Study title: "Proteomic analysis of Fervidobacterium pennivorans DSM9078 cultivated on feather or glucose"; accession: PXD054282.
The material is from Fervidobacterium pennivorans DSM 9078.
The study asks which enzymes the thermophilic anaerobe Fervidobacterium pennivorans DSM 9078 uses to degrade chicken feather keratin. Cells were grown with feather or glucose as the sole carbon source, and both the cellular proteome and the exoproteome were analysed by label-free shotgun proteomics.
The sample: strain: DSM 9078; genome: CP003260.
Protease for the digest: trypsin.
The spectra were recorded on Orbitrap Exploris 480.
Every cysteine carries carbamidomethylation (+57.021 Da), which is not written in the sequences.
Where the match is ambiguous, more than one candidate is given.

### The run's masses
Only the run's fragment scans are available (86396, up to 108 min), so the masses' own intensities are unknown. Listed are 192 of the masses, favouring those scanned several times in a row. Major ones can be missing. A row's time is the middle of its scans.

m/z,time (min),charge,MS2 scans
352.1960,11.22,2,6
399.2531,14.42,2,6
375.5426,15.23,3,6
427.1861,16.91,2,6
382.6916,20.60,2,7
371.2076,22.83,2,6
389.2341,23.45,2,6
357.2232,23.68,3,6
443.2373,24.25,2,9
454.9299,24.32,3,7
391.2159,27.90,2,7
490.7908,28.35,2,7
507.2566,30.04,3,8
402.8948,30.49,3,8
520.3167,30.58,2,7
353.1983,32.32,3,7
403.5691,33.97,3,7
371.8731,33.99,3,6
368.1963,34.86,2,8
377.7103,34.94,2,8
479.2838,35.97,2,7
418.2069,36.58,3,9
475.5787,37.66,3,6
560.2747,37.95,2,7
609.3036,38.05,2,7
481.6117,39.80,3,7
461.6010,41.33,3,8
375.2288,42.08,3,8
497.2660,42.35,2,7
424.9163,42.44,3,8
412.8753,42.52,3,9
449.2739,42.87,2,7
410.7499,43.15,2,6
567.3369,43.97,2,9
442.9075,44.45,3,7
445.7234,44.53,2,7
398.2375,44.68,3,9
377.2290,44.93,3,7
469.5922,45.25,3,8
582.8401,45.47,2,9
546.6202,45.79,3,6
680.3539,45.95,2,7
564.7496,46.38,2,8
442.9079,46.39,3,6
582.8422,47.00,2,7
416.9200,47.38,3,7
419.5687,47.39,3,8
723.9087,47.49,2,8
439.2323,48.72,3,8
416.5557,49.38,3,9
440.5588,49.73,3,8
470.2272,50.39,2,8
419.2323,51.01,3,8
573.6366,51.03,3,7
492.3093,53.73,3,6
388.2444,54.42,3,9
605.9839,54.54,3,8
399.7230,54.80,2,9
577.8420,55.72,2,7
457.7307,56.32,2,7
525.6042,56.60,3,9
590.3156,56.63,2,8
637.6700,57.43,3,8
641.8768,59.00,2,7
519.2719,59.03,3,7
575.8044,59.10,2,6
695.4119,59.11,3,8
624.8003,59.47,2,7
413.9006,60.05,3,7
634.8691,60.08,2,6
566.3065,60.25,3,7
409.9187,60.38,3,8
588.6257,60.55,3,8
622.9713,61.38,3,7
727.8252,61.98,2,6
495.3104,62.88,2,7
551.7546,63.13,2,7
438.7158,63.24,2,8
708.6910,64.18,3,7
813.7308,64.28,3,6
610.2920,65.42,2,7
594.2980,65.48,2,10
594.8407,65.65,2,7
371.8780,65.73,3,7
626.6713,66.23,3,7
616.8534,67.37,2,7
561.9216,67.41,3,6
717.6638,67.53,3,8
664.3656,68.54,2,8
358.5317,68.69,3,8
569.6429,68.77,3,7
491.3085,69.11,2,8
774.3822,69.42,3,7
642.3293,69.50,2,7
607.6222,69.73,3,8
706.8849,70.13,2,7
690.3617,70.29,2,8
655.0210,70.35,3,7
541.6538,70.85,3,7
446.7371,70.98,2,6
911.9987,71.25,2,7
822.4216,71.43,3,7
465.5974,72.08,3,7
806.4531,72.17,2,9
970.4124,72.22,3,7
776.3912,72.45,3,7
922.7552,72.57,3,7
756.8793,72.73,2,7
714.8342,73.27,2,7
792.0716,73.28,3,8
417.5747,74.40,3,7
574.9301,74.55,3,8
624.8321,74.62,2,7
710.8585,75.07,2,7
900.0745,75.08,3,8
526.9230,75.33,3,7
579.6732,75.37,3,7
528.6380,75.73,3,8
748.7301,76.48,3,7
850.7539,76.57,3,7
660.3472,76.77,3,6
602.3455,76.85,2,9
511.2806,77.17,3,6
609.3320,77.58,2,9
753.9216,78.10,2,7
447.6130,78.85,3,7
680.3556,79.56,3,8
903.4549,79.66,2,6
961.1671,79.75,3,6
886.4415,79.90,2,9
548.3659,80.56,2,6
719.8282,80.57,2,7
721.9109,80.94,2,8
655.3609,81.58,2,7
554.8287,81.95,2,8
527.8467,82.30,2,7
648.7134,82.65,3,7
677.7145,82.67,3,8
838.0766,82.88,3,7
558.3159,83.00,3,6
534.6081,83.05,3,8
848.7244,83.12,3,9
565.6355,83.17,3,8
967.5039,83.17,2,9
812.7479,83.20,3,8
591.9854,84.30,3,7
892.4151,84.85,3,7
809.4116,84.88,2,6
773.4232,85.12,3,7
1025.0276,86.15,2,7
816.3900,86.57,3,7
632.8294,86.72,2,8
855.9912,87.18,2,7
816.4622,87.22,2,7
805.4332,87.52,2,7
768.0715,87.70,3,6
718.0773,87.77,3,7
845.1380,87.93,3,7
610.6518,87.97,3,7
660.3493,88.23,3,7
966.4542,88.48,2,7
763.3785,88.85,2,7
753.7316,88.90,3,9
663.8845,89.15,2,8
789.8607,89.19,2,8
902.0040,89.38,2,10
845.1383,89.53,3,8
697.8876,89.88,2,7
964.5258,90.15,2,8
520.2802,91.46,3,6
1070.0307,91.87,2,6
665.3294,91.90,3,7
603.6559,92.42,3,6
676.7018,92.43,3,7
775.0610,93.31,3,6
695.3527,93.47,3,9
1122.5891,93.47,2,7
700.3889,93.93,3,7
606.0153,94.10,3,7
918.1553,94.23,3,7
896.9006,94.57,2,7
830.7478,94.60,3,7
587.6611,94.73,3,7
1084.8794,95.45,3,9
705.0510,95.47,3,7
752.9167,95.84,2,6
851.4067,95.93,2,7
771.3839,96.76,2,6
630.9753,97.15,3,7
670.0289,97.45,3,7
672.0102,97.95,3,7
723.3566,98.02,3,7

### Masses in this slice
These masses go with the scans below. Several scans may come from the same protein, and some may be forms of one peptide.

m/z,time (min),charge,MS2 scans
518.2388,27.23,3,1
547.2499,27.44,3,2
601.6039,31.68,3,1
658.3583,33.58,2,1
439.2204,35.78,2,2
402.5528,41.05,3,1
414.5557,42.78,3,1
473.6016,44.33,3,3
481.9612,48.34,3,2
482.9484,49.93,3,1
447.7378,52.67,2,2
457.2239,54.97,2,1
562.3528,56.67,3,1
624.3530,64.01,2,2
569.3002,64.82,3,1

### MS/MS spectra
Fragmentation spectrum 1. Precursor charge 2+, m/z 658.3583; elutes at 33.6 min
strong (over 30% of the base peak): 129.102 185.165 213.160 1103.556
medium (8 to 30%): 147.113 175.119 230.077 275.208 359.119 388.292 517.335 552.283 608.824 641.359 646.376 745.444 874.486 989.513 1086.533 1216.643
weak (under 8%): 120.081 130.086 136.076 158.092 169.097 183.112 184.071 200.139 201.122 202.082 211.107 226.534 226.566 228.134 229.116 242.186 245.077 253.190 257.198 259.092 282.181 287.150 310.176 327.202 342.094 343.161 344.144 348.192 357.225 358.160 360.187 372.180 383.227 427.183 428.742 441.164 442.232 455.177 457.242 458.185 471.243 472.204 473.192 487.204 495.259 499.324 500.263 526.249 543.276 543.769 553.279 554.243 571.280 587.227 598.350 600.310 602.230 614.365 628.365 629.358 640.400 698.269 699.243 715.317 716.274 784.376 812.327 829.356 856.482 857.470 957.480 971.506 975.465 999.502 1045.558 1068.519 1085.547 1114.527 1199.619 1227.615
Potential peptides:
  VLNDEVEELKK (prob. 0.99)
Peak labels:
y1 147.113
y2 275.208
y3 388.292
y4 517.335
y5 646.376
y6 745.444
y7 874.486
y8 989.513
y8^2 495.259
y9 1103.556
y9^2 552.283
y10 1216.643
y10^2 608.824
b2 213.160
b3 327.202
b4 442.232
y1-H2O 129.102
y1-NH3 130.086
y2-H2O 257.198
y4-H2O 499.324
y5-H2O 628.365
y7-H2O 856.482
y7-H2O^2 428.742
y8-H2O 971.506
y9-H2O 1085.547
y9-NH3 1086.533
y9-H2O^2 543.276
y9-NH3^2 543.769
y10-NH3 1199.619
y10-NH3^2 600.310
b3-NH3 310.176
b5-NH3 554.243
a2 185.165
LN-CO internal 200.139
EV-CO internal 201.122
ND-CO internal 202.082
EV-H2O internal 211.107
LN internal 228.134
EV internal 229.116
ND internal 230.077
LK internal 242.186
DE internal 245.077
EE internal 259.092
LND internal 343.161
DEV internal 344.144
EVE internal 358.160
NDE internal 359.119
NDEV internal 458.185
VEEL internal 471.243
LNDE internal 472.204
EVEE internal 487.204

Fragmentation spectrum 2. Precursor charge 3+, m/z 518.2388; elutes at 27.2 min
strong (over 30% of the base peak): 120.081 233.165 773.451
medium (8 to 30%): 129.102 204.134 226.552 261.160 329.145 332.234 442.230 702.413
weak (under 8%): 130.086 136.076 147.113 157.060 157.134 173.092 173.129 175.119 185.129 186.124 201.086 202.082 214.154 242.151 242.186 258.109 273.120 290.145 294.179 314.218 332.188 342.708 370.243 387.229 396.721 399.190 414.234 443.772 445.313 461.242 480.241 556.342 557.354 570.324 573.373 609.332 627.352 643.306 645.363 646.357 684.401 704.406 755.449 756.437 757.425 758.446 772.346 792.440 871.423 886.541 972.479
Potential peptides:
  GGSNAGHTVEYGEFK (prob. 0.98)
Peak labels:
y1 147.113
y2 294.179
y4 480.241
y5 643.306
y6 772.346
y7 871.423
y8 972.479
b3 202.082
y1-H2O 129.102
y1-NH3 130.086
immonium F 120.081
immonium Y 136.076

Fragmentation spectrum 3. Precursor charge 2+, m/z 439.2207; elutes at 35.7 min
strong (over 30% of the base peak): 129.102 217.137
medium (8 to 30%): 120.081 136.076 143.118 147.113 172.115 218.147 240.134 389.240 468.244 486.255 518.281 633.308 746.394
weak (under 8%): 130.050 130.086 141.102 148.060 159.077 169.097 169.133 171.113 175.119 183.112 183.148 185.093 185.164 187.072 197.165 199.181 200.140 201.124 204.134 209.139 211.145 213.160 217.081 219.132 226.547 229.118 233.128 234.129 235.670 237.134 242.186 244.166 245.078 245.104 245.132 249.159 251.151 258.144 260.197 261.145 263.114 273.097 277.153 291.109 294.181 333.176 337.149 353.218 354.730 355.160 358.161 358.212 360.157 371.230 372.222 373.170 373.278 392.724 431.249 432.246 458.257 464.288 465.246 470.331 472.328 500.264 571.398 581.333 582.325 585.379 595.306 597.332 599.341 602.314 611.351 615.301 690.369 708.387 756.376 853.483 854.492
Potential peptides:
  MLDEKLE (prob. 0.90)
Peak labels:
y1 148.060
y2 261.145
y3 389.240
y4 518.281
y5 633.308
y6 746.394
b2 245.132
b3 360.157
y1-H2O 130.050
y3-H2O 371.230
y5-H2O 615.301
a2 217.137
DEK-H2O internal 355.160
LDE internal 358.161
DEK internal 373.170
LDEK internal 486.255

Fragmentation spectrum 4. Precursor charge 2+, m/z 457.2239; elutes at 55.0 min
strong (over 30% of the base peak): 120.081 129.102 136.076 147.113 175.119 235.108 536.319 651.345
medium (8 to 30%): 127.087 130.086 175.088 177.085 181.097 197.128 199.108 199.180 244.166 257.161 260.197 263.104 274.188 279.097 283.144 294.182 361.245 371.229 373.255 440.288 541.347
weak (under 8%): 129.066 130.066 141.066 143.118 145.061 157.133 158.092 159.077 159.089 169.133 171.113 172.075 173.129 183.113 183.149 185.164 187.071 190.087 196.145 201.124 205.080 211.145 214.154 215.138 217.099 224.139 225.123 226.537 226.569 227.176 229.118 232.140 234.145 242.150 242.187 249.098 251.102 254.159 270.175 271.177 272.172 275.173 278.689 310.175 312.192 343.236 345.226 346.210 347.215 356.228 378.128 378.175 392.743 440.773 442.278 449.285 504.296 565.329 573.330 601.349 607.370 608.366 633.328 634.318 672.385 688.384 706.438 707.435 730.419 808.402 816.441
Potential peptides:
  DFDYVVR (prob. 0.98)
Peak labels:
y1 175.119
y2 274.188
y3 373.255
y4 536.319
y5 651.345
b2 263.104
b3 378.128
y1-NH3 158.092
y2-NH3 257.161
y3-NH3 356.228
y5-NH3 634.318
a2 235.108
immonium F 120.081
immonium Y 136.076

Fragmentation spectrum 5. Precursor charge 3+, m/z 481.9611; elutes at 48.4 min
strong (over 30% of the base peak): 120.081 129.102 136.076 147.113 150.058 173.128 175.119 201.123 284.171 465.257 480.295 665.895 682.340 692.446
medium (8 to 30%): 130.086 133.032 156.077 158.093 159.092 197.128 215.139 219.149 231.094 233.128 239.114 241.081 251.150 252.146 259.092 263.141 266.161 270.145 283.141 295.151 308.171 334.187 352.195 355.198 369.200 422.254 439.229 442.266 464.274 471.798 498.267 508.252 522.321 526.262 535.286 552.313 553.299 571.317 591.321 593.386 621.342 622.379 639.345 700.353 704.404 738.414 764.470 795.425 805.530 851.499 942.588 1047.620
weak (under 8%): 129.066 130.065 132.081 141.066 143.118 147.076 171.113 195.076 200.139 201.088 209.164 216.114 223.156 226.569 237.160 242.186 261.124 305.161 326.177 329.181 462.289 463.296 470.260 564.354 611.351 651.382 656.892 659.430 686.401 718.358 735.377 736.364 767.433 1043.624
Potential peptides:
  ISSLTHIVLPVHK (prob. 0.99)
Peak labels:
y1 147.113
y2 284.171
y4 480.295
y6 692.446
y7 805.530
y8 942.588
y8^2 471.798
y9^2 522.321
y11^2 622.379
y12^2 665.895
b2 201.123
b6 639.345
b8 851.499
y1-H2O 129.102
y1-NH3 130.086
y2-H2O 266.161
y12-H2O^2 656.892
b3-H2O 270.145
a2 173.128
a6 611.351
PVH internal 334.187
LTH internal 352.195
SLTH internal 439.229

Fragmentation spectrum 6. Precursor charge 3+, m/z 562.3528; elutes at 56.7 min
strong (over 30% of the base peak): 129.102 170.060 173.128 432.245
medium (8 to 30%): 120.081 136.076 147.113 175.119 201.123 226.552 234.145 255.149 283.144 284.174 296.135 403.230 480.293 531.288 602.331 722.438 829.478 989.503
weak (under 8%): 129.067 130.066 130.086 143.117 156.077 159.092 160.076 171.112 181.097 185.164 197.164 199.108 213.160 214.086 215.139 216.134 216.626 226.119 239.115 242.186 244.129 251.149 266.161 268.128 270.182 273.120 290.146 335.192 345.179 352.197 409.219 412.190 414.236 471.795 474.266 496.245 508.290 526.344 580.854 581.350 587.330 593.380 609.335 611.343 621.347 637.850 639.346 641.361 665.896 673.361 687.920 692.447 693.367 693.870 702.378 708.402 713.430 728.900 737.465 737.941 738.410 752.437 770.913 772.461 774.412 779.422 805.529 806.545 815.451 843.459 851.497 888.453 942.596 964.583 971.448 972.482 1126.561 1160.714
Against scan 5, the neutral mass is about 241.18 Da heavier. Recurring here: scan 5's y1, y2, y4, y6, y7, y8, y8^2 and y12^2.
Potential peptides:
  LKISSLTHIVLPVHK (prob. 0.99)
Peak labels:
y1 147.113
y2 284.174
y4 480.293
y5 593.380
y6 692.447
y7 805.529
y8 942.596
y8^2 471.795
y12^2 665.896
y13^2 722.438
b2 242.186
y1-H2O 129.102
y1-NH3 130.086
y2-H2O 266.161
y13-H2O^2 713.430

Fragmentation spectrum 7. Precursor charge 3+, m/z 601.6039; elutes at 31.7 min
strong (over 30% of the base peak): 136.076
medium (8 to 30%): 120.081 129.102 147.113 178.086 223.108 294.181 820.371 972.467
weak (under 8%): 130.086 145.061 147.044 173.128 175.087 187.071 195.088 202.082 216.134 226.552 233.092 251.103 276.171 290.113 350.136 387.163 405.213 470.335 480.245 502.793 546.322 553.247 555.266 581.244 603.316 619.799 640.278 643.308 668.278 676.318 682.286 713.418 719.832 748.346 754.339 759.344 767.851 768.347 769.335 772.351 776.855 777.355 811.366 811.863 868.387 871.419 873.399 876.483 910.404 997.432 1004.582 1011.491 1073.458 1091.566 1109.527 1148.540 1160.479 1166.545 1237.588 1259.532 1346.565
Relative to scan 2, this peptide measures about 250.10 Da heavier. Shared peaks include scan 2's y1, y2, y4, y5, y6, y7 and y8.
Potential peptides:
  YSGGSNAGHTVEYGEFK (prob. 0.99)
Peak labels:
y1 147.113
y2 294.181
y4 480.245
y5 643.308
y6 772.351
y7 871.419
y8 972.467
y9 1109.527
y9^2 555.266
y10 1166.545
y11 1237.588
y12^2 676.318
y13^2 719.832
y14^2 748.346
y15^2 776.855
y16^2 820.371
b2 251.103
y1-H2O 129.102
y1-NH3 130.086
y2-H2O 276.171
y3-H2O 405.213
y6-H2O 754.339
y10-H2O 1148.540
y15-H2O^2 767.851
y15-NH3^2 768.347
y16-H2O^2 811.366
y16-NH3^2 811.863
b2-H2O 233.092
b3-H2O 290.113
b14-NH3^2 682.286
a2 223.108
SG internal 145.061
GE internal 187.071
GH internal 195.088
SN internal 202.082
EYG internal 350.136
immonium F 120.081
immonium Y 136.076
y15^2+i 777.355

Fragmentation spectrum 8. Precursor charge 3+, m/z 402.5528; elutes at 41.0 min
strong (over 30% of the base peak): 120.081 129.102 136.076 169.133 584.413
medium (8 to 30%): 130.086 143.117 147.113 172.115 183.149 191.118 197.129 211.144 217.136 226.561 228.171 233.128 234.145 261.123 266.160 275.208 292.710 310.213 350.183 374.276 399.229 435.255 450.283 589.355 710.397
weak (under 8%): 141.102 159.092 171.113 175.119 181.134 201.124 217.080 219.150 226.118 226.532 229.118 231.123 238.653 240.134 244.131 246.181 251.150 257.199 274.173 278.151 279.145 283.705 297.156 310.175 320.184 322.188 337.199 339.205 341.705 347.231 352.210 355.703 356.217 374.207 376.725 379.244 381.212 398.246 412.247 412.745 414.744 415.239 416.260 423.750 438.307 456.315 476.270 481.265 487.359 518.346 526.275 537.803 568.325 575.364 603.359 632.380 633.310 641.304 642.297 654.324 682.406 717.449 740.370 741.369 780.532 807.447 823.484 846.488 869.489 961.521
Relative to scan 3, the neutral mass is about 328.21 Da heavier. Shifted by that mass: scan 3's y1 to 476.270 (y4 here), y2 to 589.355 (y5 here), y3 to 717.449 (y6 here), y4 to 846.488 (y7 here), y5 to 961.521 (y8 here).
Potential peptides:
  MLDEKLELSK (prob. 0.90)
Peak labels:
y1 147.113
y2 234.145
y3 347.231
y4 476.270
y5 589.355
y6 717.449
y7 846.488
y7^2 423.750
y8 961.521
y8^2 481.265
y9^2 537.803
y1-H2O 129.102
y1-NH3 130.086
y7-H2O^2 414.744
y7-NH3^2 415.239
a2 217.136

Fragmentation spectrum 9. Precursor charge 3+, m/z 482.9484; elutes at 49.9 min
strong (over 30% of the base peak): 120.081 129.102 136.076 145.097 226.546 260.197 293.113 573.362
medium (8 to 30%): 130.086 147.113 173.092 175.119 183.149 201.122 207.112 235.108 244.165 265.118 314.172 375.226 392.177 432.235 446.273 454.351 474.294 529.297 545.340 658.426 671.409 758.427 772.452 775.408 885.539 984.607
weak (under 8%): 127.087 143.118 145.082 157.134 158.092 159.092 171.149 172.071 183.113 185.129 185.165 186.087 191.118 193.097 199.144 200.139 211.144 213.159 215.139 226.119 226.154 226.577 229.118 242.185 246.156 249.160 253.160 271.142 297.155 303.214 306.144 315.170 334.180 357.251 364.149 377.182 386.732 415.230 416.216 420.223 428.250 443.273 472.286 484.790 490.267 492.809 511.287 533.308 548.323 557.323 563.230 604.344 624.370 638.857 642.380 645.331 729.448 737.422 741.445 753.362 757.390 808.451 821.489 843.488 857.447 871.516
Potential peptides:
  AKGYIANGVVVDLK (prob. 0.99)
Peak labels:
y1 147.113
y2 260.197
y3 375.226
y4 474.294
y5 573.362
y7 729.448
y8 843.488
b2 200.139
b4 420.223
b5 533.308
b6 604.344
b8 775.408
y1-H2O 129.102
y1-NH3 130.086
y2-H2O 242.185
b2-NH3 183.113
b3-H2O^2 120.081
b9-NH3 857.447
NGV internal 271.142
VVD internal 314.172
immonium Y 136.076
Probably mixed in: TAYEVLTGEKLPK (3+, m/z 483.60): b2 173.092, y2 244.165, y3 357.251, y6 671.409, y7 772.452, y8 885.539, y9 984.607

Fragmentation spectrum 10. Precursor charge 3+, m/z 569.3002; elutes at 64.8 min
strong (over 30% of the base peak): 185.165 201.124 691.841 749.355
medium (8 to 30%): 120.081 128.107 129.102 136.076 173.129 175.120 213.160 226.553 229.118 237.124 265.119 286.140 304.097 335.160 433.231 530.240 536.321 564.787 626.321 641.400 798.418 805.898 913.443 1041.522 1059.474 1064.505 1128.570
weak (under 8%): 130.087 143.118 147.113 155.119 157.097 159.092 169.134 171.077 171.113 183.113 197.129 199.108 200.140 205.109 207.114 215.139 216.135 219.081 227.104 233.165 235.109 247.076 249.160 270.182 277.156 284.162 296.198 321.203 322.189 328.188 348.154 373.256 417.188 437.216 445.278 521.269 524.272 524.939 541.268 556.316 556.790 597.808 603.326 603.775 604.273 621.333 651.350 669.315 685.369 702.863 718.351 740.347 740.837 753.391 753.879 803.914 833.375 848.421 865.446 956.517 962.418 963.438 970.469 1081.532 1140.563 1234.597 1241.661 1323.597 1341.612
Relative to scan 4, this peptide measures about 792.45 Da heavier. The peaks in common include scan 4's y1, y3, y4 and y5.
Potential peptides:
  VTTYLSKDFDYVVR (prob. 0.99)
Peak labels:
y1 175.120
y3 373.256
y4 536.321
y5 651.350
y6 798.418
y7 913.443
y8 1041.522
y8^2 521.269
y9 1128.570
y9^2 564.787
y10 1241.661
y10^2 621.333
y11^2 702.863
y12^2 753.391
y13^2 803.914
b2 201.124
b2-H2O 183.113
b3-H2O 284.162
a2 173.129
immonium F 120.081
immonium Y 136.076
Probably mixed in: DIGVLFPEDDENKGR (3+, m/z 568.61): b2 229.118, b3 286.140, y5 603.326, y6 718.351, y7 833.375, y8 962.418, y9 1059.474

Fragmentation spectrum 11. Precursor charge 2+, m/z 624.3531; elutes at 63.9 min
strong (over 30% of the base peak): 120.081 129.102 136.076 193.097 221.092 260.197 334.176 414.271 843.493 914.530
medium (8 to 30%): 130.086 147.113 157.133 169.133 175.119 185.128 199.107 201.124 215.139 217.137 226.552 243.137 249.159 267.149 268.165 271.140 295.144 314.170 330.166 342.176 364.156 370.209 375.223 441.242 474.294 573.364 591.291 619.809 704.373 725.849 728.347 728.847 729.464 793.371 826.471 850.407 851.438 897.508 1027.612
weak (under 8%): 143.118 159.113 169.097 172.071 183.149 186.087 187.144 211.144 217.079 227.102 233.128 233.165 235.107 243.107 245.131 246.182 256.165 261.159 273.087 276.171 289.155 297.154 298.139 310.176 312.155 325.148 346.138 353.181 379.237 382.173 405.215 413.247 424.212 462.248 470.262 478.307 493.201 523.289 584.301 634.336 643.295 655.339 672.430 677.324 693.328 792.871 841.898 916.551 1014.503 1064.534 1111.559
Compared with scan 9, the neutral mass is about 199.13 Da lighter. The peaks in common include scan 9's y1, y2, y3, y4, y5 and y8. Shifted by that mass: scan 9's b4 to 221.092 (b2 here), b5 to 334.176 (b3 here), b6 to 405.215 (b4 here).
Potential peptides:
  GYIANGVVVDLK (prob. 0.99)
Peak labels:
y1 147.113
y2 260.197
y3 375.223
y4 474.294
y5 573.364
y6 672.430
y8 843.493
y9 914.530
y10 1027.612
b2 221.092
b3 334.176
b4 405.215
y1-H2O 129.102
y1-NH3 130.086
y8-NH3 826.471
y8-H2O^2 413.247
y9-NH3 897.508
a2 193.097
IA-CO internal 157.133
NG internal 172.071
IA internal 185.128
AN internal 186.087
ANG internal 243.107
GVV internal 256.165
NGV internal 271.140
VVD internal 314.170
ANGV internal 342.176
NGVV internal 370.209
immonium Y 136.076

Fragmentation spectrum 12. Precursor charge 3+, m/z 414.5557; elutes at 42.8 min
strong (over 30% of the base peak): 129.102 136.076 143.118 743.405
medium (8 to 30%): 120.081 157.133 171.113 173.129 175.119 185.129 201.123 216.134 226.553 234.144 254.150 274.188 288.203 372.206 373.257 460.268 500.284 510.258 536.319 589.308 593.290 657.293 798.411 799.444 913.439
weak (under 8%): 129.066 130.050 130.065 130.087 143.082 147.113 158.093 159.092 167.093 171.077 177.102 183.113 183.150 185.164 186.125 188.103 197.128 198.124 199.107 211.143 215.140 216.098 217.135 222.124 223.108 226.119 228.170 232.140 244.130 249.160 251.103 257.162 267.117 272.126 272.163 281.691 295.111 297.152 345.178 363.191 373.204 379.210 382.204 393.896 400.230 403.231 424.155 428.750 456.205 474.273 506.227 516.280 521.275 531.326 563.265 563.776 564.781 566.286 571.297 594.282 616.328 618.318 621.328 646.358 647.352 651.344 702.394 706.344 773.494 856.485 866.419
Against scan 4, this peptide measures about 328.21 Da heavier. Shared peaks include scan 4's y1, y2, y3, y4 and y5. Shifted by that mass: that scan's b3 to 706.344 (b6 here).
Potential peptides:
  LSKDFDYVVR (prob. 0.99)
Peak labels:
y1 175.119
y2 274.188
y3 373.257
y4 536.319
y5 651.344
y6 798.411
y7 913.439
y8^2 521.275
y9^2 564.781
b2 201.123
b6 706.344
y1-NH3 158.093
y2-NH3 257.162
b2-H2O 183.113
a2 173.129
precursor^2 621.328
KDFD internal 506.227
immonium F 120.081
immonium Y 136.076

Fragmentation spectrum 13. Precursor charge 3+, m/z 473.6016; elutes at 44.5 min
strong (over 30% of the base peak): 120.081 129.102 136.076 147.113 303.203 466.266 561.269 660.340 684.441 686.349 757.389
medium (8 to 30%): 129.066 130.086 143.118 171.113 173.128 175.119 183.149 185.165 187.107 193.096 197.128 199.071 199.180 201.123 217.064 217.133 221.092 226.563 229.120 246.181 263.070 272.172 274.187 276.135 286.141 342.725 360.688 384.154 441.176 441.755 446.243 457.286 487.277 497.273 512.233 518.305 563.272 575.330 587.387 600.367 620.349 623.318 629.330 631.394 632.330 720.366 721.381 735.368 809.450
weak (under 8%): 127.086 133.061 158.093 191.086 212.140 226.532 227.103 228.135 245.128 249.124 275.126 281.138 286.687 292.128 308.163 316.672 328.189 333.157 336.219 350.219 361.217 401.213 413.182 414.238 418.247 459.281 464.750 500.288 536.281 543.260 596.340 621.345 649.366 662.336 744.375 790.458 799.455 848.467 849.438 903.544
Potential peptides:
  LVHHLVPSFDVR (prob. 0.90)
Peak labels:
y1 175.119
y2 274.187
y4 536.281
y5 623.318
y6 720.366
y6^2 360.688
b3 350.219
b4 487.277
b5 600.367
y1-NH3 158.093
y7-H2O^2 401.213
a2 185.165
a4 459.281
immonium F 120.081

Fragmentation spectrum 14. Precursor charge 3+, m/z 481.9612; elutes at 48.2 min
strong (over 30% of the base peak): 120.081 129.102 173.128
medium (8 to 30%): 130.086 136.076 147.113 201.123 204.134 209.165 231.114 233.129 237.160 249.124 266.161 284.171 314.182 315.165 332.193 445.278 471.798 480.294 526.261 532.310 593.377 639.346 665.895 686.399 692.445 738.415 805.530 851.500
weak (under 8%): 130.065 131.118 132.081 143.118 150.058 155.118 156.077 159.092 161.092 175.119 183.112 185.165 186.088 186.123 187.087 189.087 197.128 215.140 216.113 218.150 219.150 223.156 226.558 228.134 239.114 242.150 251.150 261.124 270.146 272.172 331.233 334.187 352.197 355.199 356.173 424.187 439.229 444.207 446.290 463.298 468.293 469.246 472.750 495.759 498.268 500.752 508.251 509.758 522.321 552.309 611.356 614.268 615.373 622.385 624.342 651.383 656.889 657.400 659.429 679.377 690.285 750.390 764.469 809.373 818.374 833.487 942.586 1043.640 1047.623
Same precursor as scan 5 and at about the same time. Shared peaks include scan 5's y4, y6, y7, y8, y8^2, y9^2, y11^2 and y12^2.
Potential peptides:
  ISSLTHIVLPVHK (prob. 0.99)
Peak labels:
y1 147.113
y2 284.171
y4 480.294
y5 593.377
y6 692.445
y7 805.530
y8 942.586
y8^2 471.798
y9 1043.640
y9^2 522.321
y11^2 622.385
y12^2 665.895
b2 201.123
b6 639.346
b8 851.500
y1-H2O 129.102
y1-NH3 130.086
y2-H2O 266.161
y12-H2O^2 656.889
b2-H2O 183.112
b3-H2O 270.146
b8-H2O 833.487
a2 173.128
a6 611.356
PVH internal 334.187
LTH internal 352.197
SLTH internal 439.229

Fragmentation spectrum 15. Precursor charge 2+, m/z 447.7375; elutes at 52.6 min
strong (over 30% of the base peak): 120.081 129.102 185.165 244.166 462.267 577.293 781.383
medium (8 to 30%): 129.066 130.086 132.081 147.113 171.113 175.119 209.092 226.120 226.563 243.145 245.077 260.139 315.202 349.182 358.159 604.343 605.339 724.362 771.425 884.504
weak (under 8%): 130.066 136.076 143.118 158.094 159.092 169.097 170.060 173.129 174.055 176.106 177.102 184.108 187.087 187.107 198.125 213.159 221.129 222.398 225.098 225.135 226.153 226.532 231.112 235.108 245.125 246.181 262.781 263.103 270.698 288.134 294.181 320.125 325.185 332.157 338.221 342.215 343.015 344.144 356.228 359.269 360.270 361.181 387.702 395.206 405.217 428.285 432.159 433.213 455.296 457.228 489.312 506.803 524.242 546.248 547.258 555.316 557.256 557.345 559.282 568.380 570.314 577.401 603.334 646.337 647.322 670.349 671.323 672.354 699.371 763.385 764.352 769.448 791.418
Potential peptides:
  IGFDISSR (prob. 0.99)
Peak labels:
y1 175.119
y3 349.182
y4 462.267
y5 577.293
y6 724.362
y7 781.383
b2 171.113
y1-NH3 158.094
y2-NH3 245.125
y3-NH3 332.157
y5-H2O 559.282
y7-NH3 764.352
a2 143.118
GFD internal 320.125
immonium F 120.081
Probably mixed in: LVNKLVDEIAPK (3+, m/z 446.94): y1 147.113, b2 213.159, y2 244.166, y3 315.202, y4 428.285, b4 455.296, b5 568.380, y6 672.354, y7 771.425, y8 884.504

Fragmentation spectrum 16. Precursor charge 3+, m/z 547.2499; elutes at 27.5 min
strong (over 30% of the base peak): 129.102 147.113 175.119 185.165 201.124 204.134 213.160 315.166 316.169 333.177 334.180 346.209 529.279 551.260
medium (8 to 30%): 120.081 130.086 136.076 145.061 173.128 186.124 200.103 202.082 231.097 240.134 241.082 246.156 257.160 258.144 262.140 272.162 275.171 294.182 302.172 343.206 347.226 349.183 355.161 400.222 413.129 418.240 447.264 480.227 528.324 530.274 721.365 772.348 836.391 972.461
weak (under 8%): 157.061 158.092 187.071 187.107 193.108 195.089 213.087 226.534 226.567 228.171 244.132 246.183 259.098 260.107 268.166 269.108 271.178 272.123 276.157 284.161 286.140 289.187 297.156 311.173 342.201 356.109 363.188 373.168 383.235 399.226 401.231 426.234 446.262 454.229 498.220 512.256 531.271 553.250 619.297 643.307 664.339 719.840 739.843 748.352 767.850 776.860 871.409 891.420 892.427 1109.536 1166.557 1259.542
Relative to scan 2, this peptide measures about 87.03 Da heavier. The peaks in common include that scan's y1, y2, y5, y6, y7 and y8.
Potential peptides:
  SGGSNAGHTVEYGEFK (prob. 0.90)
Peak labels:
y1 147.113
y2 294.182
y5 643.307
y6 772.348
y7 871.409
y8 972.461
y9 1109.536
y10 1166.557
y11^2 619.297
y13^2 719.840
y13^3 480.227
y14^2 748.352
y15^2 776.860
b2 145.061
b3 202.082
y1-H2O 129.102
y1-NH3 130.086
y14-NH3^2 739.843
y15-H2O^2 767.850
immonium F 120.081
immonium Y 136.076

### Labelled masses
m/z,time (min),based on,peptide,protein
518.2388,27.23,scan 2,GGSNAGHTVEYGEFK,purA
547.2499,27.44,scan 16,SGGSNAGHTVEYGEFK,purA
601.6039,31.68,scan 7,YSGGSNAGHTVEYGEFK,purA
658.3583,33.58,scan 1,VLNDEVEELKK,purA
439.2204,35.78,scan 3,MLDEKLE,purA
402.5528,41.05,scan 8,MLDEKLELSK,purA
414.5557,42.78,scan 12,LSKDFDYVVR,purA
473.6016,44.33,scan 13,LVHHLVPSFDVR,purA
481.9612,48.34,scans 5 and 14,ISSLTHIVLPVHK,purA
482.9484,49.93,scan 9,AKGYIANGVVVDLK,purA
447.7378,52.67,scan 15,IGFDISSR,purA
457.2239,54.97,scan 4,DFDYVVR,purA
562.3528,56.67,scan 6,LKISSLTHIVLPVHK,purA
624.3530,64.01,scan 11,GYIANGVVVDLK,purA
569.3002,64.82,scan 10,VTTYLSKDFDYVVR,purA

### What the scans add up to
- Scans 1, 2, 3, 4, 5, 6, 7, 8, 9, 10, 11, 12, 13, 14, 15 and 16: 15 peptides of Adenylosuccinate synthetase (purA, H9UDX1). These scans cover residues 18-60 and 63-120 of its 405 residues.